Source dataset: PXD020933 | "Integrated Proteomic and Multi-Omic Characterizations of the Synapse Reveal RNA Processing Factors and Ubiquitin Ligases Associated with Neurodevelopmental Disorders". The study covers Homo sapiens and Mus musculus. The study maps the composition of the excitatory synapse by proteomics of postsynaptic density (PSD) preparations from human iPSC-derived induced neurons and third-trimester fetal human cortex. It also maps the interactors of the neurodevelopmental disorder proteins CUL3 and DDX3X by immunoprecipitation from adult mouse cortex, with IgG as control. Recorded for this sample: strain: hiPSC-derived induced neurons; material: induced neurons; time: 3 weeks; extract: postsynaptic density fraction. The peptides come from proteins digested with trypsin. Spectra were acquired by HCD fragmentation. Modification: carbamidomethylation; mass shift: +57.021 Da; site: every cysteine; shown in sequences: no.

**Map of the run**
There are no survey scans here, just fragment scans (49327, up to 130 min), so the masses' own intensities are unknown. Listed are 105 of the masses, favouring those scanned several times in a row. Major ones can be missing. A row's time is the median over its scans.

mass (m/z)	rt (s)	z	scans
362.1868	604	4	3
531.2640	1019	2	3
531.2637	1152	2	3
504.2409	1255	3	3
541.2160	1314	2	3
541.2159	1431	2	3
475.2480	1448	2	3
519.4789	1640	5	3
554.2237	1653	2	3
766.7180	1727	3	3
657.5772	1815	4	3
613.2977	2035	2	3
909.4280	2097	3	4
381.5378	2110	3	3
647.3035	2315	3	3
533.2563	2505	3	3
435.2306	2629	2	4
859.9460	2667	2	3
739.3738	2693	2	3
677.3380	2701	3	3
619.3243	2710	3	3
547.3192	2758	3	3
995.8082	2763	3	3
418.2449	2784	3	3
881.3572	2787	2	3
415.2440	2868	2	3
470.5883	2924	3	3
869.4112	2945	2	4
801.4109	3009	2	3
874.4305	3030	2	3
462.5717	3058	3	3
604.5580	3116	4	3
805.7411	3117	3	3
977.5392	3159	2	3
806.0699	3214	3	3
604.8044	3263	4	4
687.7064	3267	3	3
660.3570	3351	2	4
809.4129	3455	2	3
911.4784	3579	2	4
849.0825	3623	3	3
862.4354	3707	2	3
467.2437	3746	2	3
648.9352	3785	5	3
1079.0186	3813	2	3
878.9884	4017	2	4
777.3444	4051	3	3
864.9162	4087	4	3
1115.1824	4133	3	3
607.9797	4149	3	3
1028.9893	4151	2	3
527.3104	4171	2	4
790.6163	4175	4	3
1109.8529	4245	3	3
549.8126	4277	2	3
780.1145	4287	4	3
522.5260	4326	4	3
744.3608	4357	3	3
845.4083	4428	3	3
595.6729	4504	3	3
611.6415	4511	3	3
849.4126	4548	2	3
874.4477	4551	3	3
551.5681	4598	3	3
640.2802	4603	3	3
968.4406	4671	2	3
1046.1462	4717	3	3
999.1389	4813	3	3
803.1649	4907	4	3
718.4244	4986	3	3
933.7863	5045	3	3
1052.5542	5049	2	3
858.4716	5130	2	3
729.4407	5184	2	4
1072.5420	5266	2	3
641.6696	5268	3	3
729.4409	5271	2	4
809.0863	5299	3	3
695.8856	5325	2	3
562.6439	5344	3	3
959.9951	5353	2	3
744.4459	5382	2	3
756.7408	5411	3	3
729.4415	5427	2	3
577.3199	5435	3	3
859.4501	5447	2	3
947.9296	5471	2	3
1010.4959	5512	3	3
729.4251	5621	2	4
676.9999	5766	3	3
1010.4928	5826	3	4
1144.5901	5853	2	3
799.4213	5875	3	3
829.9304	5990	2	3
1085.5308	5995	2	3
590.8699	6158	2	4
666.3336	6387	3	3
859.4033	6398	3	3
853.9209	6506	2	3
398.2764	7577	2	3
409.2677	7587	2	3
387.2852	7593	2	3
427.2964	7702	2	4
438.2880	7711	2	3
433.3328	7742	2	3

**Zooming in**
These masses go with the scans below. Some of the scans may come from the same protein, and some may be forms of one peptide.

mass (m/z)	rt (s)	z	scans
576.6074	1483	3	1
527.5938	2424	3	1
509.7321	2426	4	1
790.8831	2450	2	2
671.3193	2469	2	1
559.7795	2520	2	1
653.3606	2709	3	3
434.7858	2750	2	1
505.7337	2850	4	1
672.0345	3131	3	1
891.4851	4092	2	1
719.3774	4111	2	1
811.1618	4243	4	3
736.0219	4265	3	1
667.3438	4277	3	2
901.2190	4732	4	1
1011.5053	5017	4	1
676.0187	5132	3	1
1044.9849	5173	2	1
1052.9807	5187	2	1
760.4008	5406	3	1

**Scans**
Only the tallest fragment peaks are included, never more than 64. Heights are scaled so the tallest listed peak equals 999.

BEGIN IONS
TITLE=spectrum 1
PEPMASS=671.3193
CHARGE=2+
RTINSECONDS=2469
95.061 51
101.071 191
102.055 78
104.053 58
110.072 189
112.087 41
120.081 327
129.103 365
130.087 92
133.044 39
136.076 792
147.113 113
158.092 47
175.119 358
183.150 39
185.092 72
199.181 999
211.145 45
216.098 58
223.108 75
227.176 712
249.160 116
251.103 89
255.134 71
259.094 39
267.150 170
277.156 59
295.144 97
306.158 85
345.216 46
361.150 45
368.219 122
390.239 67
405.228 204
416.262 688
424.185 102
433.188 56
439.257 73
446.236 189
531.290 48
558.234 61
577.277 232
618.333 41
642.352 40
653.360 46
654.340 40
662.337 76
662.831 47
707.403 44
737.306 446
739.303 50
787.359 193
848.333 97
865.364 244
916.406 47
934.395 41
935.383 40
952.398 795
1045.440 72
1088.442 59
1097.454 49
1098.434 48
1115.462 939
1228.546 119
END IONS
Best candidate: ILYSQCGDVMR (confidence 99%)
Source protein: Myosin light polypeptide 6 (MYL6, P60660) (or a close relative)
Fragment matches:
y1	175.119
y2	306.158
y3	405.228
y5	577.277
y6	737.306
y7	865.364
y7^2	433.188
y8	952.398
y9	1115.462
y9^2	558.234
y10	1228.546
b2	227.176
b3	390.239
y1-17	158.092
y7-17	848.333
y7-18^2	424.185
y8-18	934.395
y9-18	1097.454
y9-17	1098.434
a2	199.181
internal SQ	216.098
internal YS-28	223.108
internal LY-28	249.160
internal YS	251.103
internal LY	277.156
imm. Q	101.071
imm. M	104.053
imm. R-17	112.087
imm. C(cam)	133.044
imm. Y	136.076

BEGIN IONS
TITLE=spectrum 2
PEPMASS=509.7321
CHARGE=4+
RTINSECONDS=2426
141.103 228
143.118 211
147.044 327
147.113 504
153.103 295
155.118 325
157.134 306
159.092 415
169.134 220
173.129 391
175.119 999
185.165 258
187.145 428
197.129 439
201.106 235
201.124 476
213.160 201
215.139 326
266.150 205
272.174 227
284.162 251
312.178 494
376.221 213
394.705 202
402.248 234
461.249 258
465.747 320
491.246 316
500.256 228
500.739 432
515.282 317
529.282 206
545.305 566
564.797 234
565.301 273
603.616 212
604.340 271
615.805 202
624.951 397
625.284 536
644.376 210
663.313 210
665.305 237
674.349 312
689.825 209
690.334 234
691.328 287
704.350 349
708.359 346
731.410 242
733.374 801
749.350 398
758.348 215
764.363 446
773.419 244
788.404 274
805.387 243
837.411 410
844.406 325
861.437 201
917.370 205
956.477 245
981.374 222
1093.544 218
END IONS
Best candidate: YPMEHGIVKDWNDM(+15.99)ER (confidence 90%)
Source protein: Alpha-centractin (ACTR1A, P61163)
Fragment matches:
y1	175.119
y7	981.374
y11^2	689.825
y12^2	758.348
y15^3	624.951
y7-64	917.370
y12-18^2	749.350
imm. W	159.092
y15^3 iso1	625.284

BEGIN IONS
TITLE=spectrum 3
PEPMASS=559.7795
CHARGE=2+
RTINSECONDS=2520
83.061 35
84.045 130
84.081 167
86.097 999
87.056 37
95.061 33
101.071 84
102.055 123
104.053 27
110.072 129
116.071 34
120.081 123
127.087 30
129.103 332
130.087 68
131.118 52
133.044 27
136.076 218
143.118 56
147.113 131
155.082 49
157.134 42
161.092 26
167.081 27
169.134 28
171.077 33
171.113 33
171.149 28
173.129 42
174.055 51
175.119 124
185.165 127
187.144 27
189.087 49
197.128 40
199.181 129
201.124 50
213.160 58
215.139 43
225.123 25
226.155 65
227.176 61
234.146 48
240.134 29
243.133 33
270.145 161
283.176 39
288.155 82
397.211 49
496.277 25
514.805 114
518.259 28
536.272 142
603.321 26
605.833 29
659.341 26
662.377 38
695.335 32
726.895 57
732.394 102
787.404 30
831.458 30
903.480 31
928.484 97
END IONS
Best candidate: IW(+31.99)QYVYSK (confidence 75%)
Source protein: Alpha-centractin (ACTR1A, P61163) (or a close relative), if the peptide is right
Fragment matches:
y1	147.113
y2	234.146
y3	397.211
y4	496.277
y5	659.341
y6	787.404
y1-18	129.103
y1-17	130.087
imm. Q-17	84.045
imm. K-17	84.081
imm. L/I	86.097
imm. Q	101.071
imm. Y	136.076

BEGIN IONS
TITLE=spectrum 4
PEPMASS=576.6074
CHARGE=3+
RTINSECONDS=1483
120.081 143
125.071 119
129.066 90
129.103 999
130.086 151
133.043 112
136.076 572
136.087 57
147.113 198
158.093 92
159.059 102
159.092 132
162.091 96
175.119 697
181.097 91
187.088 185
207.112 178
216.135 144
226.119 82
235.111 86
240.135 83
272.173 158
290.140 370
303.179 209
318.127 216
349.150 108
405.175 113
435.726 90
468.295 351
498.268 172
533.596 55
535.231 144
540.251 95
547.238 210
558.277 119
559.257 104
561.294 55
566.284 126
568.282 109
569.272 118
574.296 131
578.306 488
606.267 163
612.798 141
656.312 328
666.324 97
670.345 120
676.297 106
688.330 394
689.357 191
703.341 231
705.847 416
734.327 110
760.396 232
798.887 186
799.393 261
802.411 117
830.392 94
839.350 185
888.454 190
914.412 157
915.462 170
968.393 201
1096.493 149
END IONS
Best candidate: MWVSKKEYEEDGAR (confidence 99%)
Source protein: Alpha-centractin (ACTR1A, P61163)
Fragment matches:
y1	175.119
y3	303.179
y6	676.297
y7	839.350
y8	968.393
y9	1096.493
y10^2	612.798
y11^2	656.312
y12^2	705.847
y13^2	798.887
b2	318.127
y1-17	158.093
imm. Y	136.076
imm. W	159.092
y13^2 iso1	799.393

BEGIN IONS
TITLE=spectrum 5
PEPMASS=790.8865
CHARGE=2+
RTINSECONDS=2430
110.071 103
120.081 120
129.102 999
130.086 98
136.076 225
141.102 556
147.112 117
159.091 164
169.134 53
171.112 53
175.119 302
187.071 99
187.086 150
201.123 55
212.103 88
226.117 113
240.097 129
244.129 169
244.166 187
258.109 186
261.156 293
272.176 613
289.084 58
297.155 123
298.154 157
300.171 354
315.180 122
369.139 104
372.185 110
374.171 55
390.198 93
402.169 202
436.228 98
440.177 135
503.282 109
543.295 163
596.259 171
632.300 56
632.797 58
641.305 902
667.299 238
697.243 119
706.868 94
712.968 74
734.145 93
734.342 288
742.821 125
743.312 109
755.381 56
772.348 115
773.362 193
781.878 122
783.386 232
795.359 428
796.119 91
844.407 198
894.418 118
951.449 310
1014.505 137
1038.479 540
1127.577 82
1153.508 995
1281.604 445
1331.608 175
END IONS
Best candidate: LWKDSGVQACFNR (confidence 99%)
Source protein: Guanine nucleotide-binding protein G(i) subunit alpha-1 (GNAI1, P63096)
Fragment matches:
y1	175.119
y3	436.228
y4	596.259
y5	667.299
y6	795.359
y8	951.449
y9	1038.479
y10	1153.508
y11	1281.604
y11^2	641.305
y12^2	734.342
b2	300.171
b4	543.295
y11-18^2	632.300
y11-17^2	632.797
a2	272.176
p-18^2	781.878
internal KD	244.129
internal WK	315.180
internal SGVQ	372.185
imm. F	120.081
imm. W	159.091

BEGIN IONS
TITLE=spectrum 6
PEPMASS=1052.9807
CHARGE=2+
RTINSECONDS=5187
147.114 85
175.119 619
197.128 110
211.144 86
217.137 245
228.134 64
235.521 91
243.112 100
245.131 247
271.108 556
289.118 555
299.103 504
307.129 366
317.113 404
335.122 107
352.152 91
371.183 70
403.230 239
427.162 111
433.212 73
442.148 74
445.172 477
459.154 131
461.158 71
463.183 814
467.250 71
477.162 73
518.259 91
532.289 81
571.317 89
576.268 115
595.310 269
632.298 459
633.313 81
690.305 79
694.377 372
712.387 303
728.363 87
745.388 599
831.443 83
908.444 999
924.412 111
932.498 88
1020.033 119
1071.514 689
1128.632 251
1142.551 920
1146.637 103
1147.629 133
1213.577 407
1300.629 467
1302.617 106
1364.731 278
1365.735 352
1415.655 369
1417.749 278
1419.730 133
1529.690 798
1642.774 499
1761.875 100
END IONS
Best candidate: (+42.01)-EYQLNDSAAYYLNDLDR (confidence 70%)
Source protein: Guanine nucleotide-binding protein G(i) subunit alpha-1 (GNAI1, P63096) (or a close relative), if the peptide is right
Fragment matches:
y1	175.119
y3	403.230
y4	518.259
y5	632.298
y6	745.388
y7	908.444
y8	1071.514
y9	1142.551
y10	1213.577
y11	1300.629
y12	1415.655
y13	1529.690
y14	1642.774
b2	335.122
b3	463.183
b4	576.268
b5	690.305
y6-17	728.363
b2-18	317.113
b3-18	445.172
a2	307.129
internal LN	228.134

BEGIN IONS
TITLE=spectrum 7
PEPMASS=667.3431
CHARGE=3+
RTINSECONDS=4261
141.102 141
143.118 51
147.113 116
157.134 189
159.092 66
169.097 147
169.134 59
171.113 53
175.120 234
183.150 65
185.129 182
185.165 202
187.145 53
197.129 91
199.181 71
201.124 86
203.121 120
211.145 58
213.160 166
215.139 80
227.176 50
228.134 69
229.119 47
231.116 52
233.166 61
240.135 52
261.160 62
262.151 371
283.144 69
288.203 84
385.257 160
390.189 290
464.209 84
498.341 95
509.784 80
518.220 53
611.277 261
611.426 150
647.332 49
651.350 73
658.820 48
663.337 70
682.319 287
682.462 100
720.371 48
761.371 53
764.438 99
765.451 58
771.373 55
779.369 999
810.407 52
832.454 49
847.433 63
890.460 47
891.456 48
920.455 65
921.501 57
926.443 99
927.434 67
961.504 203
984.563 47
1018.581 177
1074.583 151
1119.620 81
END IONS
Best candidate: LAVQKYEELFPAFSDSR (confidence 99%)
Source protein: Alpha-soluble NSF attachment protein (NAPA, P54920)
Fragment matches:
y1	175.120
y2	262.151
y4	464.209
y5	611.277
y6	682.319
y7	779.369
y7^2	390.189
y8	926.443
b2	185.129
b7	832.454
b8	961.504
b9	1074.583
y7-18	761.371
b11-17^2	651.350
a2	157.134
internal PA-28	141.102
internal AV-28	143.118
internal PA	169.097
internal AV	171.113
internal VQ	228.134
internal LF-28	233.166
internal LF	261.160

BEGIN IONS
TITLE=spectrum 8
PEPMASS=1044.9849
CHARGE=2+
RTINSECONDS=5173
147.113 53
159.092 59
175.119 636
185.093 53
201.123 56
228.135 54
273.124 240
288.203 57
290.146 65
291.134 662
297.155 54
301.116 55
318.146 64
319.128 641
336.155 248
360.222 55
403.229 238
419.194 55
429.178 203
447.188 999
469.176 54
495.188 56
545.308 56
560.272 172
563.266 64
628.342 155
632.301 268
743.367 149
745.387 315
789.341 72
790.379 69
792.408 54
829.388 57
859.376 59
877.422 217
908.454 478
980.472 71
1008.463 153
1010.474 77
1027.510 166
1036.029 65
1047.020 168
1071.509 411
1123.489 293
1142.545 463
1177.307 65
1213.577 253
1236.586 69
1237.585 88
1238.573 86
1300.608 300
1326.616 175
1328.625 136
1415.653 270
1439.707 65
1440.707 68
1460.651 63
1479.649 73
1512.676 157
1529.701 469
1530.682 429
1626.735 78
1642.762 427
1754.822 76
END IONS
Best candidate: (+26.02)-EYQLNDSAAYYLNDLDR (confidence 90%)
Source protein: Guanine nucleotide-binding protein G(i) subunit alpha-1 (GNAI1, P63096) (or a close relative)
Fragment matches:
y1	175.119
y2	290.146
y3	403.229
y5	632.301
y6	745.387
y7	908.454
y8	1071.509
y9	1142.545
y10	1213.577
y11	1300.608
y12	1415.653
y13	1529.701
y14	1642.762
b2	319.128
b3	447.188
b4	560.272
b6	789.341
y2-17	273.124
y9-17^2	563.266
y13-17	1512.676
b2-18	301.116
b3-18	429.178
a2	291.134
a3	419.194
internal LN	228.135

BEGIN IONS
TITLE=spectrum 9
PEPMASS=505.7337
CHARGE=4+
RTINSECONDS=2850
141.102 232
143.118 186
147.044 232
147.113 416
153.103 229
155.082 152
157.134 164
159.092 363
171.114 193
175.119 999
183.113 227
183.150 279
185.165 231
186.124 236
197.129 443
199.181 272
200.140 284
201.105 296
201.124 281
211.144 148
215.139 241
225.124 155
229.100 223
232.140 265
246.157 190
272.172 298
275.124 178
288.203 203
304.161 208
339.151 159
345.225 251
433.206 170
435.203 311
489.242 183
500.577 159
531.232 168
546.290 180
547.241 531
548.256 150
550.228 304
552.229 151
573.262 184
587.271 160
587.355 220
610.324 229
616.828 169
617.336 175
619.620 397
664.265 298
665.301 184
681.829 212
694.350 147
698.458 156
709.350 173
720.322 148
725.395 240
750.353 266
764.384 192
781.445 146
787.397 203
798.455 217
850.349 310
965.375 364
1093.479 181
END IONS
Against scan 2, the neutral mass is about 15.99 Da lighter. The peaks in common include that scan's y1. Shifted by that mass, divided by the ion's charge: scan 2's y7 to 965.375, y11^2 to 681.829, y12^2 to 750.353, y15^3 to 619.620.
Best candidate: YPMEHGIVKDWNDMER (confidence 99%)
Source protein: Alpha-centractin (ACTR1A, P61163)
Fragment matches:
y1	175.119
y2	304.161
y3	435.203
y4	550.228
y5	664.265
y6	850.349
y7	965.375
y8	1093.479
y8^2	547.241
y11^2	681.829
y12^2	750.353
y12^3	500.577
y14^3	587.271
y15^3	619.620
imm. W	159.092

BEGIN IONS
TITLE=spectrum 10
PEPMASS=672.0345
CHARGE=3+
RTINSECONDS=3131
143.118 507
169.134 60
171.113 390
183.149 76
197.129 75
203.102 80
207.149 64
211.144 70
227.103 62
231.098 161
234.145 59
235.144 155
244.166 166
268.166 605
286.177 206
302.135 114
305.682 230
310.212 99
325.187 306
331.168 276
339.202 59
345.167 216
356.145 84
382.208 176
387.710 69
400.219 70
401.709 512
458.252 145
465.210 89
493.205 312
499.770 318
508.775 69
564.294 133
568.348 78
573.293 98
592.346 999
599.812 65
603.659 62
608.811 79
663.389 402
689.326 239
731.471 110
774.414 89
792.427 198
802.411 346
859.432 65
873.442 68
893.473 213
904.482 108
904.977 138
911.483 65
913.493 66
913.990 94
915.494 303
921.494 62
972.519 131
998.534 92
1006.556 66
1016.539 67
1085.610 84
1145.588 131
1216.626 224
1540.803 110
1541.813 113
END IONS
Best candidate: not identified

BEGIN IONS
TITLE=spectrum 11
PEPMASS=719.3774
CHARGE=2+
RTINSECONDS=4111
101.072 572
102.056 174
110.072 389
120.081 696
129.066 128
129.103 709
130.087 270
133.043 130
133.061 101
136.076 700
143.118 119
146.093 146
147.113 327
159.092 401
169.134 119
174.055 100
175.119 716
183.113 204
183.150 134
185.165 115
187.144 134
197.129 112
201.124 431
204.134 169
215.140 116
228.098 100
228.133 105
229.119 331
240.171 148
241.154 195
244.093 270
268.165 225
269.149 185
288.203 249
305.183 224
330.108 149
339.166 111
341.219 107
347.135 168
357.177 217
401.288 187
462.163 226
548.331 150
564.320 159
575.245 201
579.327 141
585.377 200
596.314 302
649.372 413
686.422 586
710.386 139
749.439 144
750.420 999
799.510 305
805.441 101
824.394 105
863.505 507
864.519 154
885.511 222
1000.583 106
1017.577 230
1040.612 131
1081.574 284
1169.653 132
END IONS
Best candidate: LDQW(+31.99)LTTM(+15.99)LLR (confidence 90%)
Source protein: Alpha-soluble NSF attachment protein (NAPA, P54920) (or a close relative)
Fragment matches:
y1	175.119
y2	288.203
y3	401.288
y5	649.372
y6	750.420
y7	863.505
y8	1081.574
b2	229.119
b3	357.177
b4	575.245
y5-64	585.377
y6-64	686.422
y7-64	799.510
y8-64	1017.577
y9-18^2	596.314
b3-18	339.166
a2	201.124
internal DQW(+31.99)	462.163
imm. Q	101.072
imm. W	159.092

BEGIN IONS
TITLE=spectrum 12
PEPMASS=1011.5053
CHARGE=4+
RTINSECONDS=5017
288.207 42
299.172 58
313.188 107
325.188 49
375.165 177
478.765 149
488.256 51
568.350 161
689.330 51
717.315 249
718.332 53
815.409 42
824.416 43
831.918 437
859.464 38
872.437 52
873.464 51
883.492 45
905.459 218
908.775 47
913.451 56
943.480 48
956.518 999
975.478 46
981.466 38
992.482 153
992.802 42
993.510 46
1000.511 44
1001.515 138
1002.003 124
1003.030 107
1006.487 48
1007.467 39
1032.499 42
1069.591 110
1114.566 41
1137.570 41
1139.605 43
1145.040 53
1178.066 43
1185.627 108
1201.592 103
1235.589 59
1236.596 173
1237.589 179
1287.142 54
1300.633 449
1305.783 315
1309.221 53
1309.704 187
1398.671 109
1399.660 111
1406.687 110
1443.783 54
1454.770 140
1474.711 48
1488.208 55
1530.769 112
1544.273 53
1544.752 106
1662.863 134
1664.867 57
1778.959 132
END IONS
Best candidate: SREYQLNDSAAYYLNDLDRIAQPNYIPTQQDVLR (confidence 60%)
Source protein: Guanine nucleotide-binding protein G(i) subunit alpha-1 (GNAI1, P63096), if the peptide is right
Fragment matches:
y2	288.207
y7	859.464
y8	956.518
y8^2	478.765
y9	1069.591
y12	1443.783
b11	1235.589
b21^2	1236.596
b22^2	1300.633
b26^2	1544.273
internal IAQ	313.188
internal PNYI	488.256

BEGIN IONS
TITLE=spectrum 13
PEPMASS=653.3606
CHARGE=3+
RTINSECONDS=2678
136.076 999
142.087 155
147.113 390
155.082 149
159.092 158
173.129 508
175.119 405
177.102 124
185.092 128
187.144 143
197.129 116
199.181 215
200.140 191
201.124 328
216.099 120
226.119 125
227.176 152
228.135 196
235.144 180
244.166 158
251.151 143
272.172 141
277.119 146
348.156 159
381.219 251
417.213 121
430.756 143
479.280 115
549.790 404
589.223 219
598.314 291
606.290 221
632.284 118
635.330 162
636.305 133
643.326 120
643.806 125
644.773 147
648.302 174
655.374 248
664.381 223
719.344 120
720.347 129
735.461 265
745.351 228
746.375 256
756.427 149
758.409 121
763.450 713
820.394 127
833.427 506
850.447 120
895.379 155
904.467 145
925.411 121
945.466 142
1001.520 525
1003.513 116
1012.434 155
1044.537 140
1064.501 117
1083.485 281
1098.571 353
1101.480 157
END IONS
Best candidate: VPERAPLPPPAPSQFQAR (confidence 90%)
Source protein: Neurosecretory protein VGF (VGF, O15240)
Fragment matches:
y1	175.119
y7	833.427
y7^2	417.213
y8	904.467
y9	1001.520
y10	1098.571
y10^2	549.790
y11^2	598.314
b2	197.129
b7	763.450
b8^2	430.756
b9^2	479.280
b13^2	655.374
y6-17	719.344
internal PERAPL	664.381

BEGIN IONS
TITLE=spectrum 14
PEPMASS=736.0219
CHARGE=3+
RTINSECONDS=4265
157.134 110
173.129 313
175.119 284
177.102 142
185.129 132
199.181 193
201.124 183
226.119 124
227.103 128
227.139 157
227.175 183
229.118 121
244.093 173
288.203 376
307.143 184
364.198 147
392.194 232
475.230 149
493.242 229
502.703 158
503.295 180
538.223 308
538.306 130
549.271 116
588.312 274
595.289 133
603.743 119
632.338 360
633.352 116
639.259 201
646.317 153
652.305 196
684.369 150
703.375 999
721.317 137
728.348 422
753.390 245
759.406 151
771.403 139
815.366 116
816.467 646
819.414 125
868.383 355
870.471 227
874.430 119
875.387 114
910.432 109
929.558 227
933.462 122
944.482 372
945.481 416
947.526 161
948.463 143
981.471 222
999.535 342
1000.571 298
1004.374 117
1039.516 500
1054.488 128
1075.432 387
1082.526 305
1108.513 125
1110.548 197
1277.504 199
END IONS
Best candidate: (+42.01)-MDNSGKEAEAMALLAEAERK (confidence 90%)
Source protein: Alpha-soluble NSF attachment protein (NAPA, P54920)
Fragment matches:
y4	503.295
y5	632.338
y6	703.375
y7	816.467
y8	929.558
y9	1000.571
b9^2	502.703
b10	1075.432
b10^2	538.223
b11^2	603.743
b12	1277.504
b12^2	639.259
Further peaks fit a co-eluting peptide: HSAEVAGYQDSIGQLENDLR (3+), giving y1 175.119, y2 288.203, y5 646.317, b7 652.305, y6 759.406, b8 815.366, y8 944.482

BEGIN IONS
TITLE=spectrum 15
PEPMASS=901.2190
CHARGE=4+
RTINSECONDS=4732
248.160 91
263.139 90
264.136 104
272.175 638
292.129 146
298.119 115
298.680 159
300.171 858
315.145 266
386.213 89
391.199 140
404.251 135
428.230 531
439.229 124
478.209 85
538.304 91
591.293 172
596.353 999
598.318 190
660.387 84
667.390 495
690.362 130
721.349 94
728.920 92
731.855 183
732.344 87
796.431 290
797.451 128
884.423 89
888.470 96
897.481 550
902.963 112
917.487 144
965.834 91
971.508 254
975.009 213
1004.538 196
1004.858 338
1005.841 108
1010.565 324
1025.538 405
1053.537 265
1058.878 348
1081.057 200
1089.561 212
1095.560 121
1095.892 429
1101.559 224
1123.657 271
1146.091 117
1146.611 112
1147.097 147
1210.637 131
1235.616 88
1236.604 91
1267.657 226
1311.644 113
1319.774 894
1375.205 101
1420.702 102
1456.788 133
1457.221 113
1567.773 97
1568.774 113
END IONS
Best candidate: IWQYVYSKDQLQTFSEEHPVLLTEAPLNPR (confidence 99%)
Source protein: Alpha-centractin (ACTR1A, P61163)
Fragment matches:
y2	272.175
y3	386.213
y5	596.353
y5^2	298.680
y6	667.390
y7	796.431
y8	897.481
y9	1010.565
y10	1123.657
y12	1319.774
y12^2	660.387
y13^2	728.920
y17^2	975.009
y18^2	1025.538
y19^2	1089.561
y20^2	1146.091
y22^2	1267.657
y24^2	1375.205
y25^3	971.508
y26^3	1004.538
y27^3	1058.878
y28^3	1101.559
b2	300.171
b3	428.230
b4	591.293
b5	690.362
b10	1311.644
y19-17^2	1081.057
internal YV	263.139
internal QY-28	264.136
internal QY	292.129
internal WQ	315.145
internal QYV	391.199
internal WQY	478.209

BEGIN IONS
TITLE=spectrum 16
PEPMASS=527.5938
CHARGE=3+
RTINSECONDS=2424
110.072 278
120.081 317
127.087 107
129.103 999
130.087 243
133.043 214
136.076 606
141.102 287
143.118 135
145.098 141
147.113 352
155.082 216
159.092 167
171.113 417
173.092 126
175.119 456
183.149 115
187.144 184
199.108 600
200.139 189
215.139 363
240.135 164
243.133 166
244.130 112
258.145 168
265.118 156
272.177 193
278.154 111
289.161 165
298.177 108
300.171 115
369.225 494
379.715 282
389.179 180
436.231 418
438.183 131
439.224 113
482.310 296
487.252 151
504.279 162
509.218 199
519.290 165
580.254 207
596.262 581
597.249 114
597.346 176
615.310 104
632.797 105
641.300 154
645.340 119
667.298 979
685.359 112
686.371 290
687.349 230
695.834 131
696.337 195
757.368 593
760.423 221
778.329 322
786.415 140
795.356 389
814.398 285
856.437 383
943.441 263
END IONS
Same neutral mass as scan 5, in a different charge state and at about the same time. Recurring here: that scan's b2, y1, y3, y4, y5, y6 and y11^2.
Best candidate: LWKDSGVQACFNR (confidence 99%)
Source protein: Guanine nucleotide-binding protein G(i) subunit alpha-1 (GNAI1, P63096)
Fragment matches:
y1	175.119
y2	289.161
y3	436.231
y4	596.262
y5	667.298
y6	795.356
y11^2	641.300
b2	300.171
b6	687.349
b7	786.415
y6-17	778.329
y11-17^2	632.797
a2	272.177
internal SGV	244.130
imm. F	120.081
imm. C(cam)	133.043
imm. W	159.092

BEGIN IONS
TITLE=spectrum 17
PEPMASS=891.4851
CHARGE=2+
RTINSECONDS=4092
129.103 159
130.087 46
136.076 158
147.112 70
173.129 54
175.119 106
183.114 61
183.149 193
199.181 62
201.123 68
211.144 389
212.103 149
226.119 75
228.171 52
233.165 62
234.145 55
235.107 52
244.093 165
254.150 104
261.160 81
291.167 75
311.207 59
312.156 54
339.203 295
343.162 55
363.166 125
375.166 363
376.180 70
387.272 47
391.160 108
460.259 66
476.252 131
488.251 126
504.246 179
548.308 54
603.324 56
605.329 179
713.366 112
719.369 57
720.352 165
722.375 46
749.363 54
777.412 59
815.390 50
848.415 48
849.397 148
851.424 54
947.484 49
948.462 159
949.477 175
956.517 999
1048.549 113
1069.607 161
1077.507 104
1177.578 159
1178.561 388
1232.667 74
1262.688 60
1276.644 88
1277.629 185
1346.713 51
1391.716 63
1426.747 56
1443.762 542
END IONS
Best candidate: (+26.02)-IAQPNYIPTQQDVLR (confidence 85%)
Source protein: Guanine nucleotide-binding protein G(i) subunit alpha-1 (GNAI1, P63096)
Fragment matches:
y1	175.119
y3	387.272
y8	956.517
y9	1069.607
y10	1232.667
y11	1346.713
y12	1443.762
b2	211.144
b3	339.203
b6	713.366
y12-17	1426.747
y13-18^2	777.412
a2	183.149
a3	311.207
internal QDV	343.162
internal PNY	375.166
internal PNYI	488.251
imm. Y	136.076

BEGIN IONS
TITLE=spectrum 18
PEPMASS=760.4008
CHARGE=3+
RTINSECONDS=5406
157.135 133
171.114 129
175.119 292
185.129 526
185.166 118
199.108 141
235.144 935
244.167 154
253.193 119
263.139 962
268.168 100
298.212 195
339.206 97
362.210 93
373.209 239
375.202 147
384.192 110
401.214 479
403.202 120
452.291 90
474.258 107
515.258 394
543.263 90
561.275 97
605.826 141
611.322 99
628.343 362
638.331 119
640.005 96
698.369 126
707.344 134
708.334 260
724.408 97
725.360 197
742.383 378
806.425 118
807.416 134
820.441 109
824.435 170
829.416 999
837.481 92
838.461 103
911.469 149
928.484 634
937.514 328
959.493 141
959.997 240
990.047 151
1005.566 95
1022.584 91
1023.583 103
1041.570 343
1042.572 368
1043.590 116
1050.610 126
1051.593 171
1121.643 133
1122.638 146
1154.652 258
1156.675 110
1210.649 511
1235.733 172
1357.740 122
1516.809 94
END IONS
Best candidate: VYVPTGFSAFPFELLHTPEK (confidence 90%)
Source protein: Epoxide hydrolase 1 (EPHX1, P07099)
Fragment matches:
y3	373.209
y4	474.258
y5	611.322
y6	724.408
y7	837.481
y10	1210.649
y10^2	605.826
y11	1357.740
y17^2	959.493
b2	263.139
b3	362.210
y7-17	820.441
a2	235.144
y17^2 iso1	959.997

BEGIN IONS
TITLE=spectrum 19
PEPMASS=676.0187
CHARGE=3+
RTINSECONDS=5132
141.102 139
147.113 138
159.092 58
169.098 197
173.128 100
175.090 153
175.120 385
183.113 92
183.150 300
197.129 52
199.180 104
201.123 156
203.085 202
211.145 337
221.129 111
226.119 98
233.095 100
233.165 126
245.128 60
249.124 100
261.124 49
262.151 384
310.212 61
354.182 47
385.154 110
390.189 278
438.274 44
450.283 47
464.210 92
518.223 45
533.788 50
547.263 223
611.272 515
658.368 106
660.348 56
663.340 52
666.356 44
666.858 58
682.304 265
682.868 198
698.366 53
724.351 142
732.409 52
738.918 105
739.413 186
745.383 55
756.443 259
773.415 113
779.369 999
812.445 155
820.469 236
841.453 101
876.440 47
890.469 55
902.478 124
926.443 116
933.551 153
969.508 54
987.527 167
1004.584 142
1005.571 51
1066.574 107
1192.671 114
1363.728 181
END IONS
Compared with scan 7, this peptide measures about 26.03 Da heavier. The peaks in common include scan 7's y1, y2, y4, y5, y6, y7, y7^2 and y8. Shifted by that mass: scan 7's b8 to 987.527.
Best candidate: (+26.02)-LAVQKYEELFPAFSDSR (confidence 90%)
Source protein: Alpha-soluble NSF attachment protein (NAPA, P54920)
Fragment matches:
y1	175.120
y2	262.151
y4	464.210
y5	611.272
y6	682.304
y7	779.369
y7^2	390.189
y8	926.443
b2	211.145
b3	310.212
b4	438.274
b8	987.527
y2-17	245.128
b7-17	841.453
b8-18	969.508
b13-17^2	773.415
a2	183.150
internal PA-28	141.102
internal PA	169.098
internal PAFSD	518.223

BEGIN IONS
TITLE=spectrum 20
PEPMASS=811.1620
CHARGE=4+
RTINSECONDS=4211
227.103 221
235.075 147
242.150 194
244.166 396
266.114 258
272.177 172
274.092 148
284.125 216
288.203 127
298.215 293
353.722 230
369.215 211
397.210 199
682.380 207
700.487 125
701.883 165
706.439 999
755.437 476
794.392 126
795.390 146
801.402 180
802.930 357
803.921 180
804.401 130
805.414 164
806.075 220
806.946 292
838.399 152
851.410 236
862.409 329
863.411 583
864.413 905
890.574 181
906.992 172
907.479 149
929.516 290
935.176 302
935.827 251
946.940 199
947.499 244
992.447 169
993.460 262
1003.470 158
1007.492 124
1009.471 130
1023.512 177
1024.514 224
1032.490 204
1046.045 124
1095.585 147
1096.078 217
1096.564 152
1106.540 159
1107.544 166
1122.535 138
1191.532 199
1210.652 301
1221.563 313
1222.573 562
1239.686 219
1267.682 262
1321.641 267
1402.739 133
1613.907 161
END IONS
Best candidate: unknown

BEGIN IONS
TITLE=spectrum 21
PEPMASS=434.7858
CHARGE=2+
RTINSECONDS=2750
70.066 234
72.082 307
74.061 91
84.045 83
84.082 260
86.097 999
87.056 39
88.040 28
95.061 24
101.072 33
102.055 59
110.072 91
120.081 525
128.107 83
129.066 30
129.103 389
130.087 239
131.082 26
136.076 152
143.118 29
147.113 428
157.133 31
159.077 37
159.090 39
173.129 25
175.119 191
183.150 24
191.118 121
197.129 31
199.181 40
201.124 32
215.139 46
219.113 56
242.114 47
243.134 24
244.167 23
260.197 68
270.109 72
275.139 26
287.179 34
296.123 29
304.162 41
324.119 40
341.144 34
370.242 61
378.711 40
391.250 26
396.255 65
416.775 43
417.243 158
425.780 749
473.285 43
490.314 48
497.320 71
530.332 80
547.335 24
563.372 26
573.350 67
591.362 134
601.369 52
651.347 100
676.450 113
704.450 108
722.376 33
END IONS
Best candidate: no confident match

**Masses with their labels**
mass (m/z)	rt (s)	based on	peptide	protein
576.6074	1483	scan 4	MWVSKKEYEEDGAR	ACTR1A
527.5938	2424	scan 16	LWKDSGVQACFNR	GNAI1
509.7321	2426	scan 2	YPMEHGIVKDWNDM(+15.99)ER	ACTR1A
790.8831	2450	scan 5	LWKDSGVQACFNR	GNAI1
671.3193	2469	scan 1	ILYSQCGDVMR	MYL6 (or a close relative)
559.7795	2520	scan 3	IW(+31.99)QYVYSK (uncertain)	ACTR1A (or a close relative), if the peptide is right
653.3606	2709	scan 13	VPERAPLPPPAPSQFQAR	VGF
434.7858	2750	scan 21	unlabelled	-
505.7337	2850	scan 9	YPMEHGIVKDWNDMER	ACTR1A
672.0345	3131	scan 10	unlabelled	-
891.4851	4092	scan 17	(+26.02)-IAQPNYIPTQQDVLR	GNAI1
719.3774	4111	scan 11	LDQW(+31.99)LTTM(+15.99)LLR	NAPA (or a close relative)
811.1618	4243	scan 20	unlabelled	-
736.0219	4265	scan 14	(+42.01)-MDNSGKEAEAMALLAEAERK	NAPA
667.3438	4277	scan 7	LAVQKYEELFPAFSDSR	NAPA
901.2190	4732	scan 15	IWQYVYSKDQLQTFSEEHPVLLTEAPLNPR	ACTR1A
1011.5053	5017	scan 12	SREYQLNDSAAYYLNDLDRIAQPNYIPTQQDVLR (uncertain)	GNAI1, if the peptide is right
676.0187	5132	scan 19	(+26.02)-LAVQKYEELFPAFSDSR	NAPA
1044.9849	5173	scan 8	(+26.02)-EYQLNDSAAYYLNDLDR	GNAI1 (or a close relative)
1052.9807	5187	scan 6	(+42.01)-EYQLNDSAAYYLNDLDR (uncertain)	GNAI1 (or a close relative), if the peptide is right
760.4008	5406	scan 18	VYVPTGFSAFPFELLHTPEK	EPHX1

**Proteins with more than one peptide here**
- Scans 2, 4, 9 and 15: 3 peptides of Alpha-centractin (ACTR1A, P61163). These scans cover residues 73-118 and 356-369 of its 376 residues. Scan 3 may belong here too.
- Scans 5, 8, 16 and 17: 3 peptides of Guanine nucleotide-binding protein G(i) subunit alpha-1 (GNAI1, P63096). These scans cover residues 130-142 and 145-176 of its 354 residues. 1 of the peptides could also come from a close relative. Scans 6 and 12 may belong here too.
- Scans 7, 11, 14 and 19: 3 peptides of Alpha-soluble NSF attachment protein (NAPA, P54920). These scans cover residues 1-20, 223-239 and 272-282 of its 295 residues. 1 of the peptides could also come from a close relative.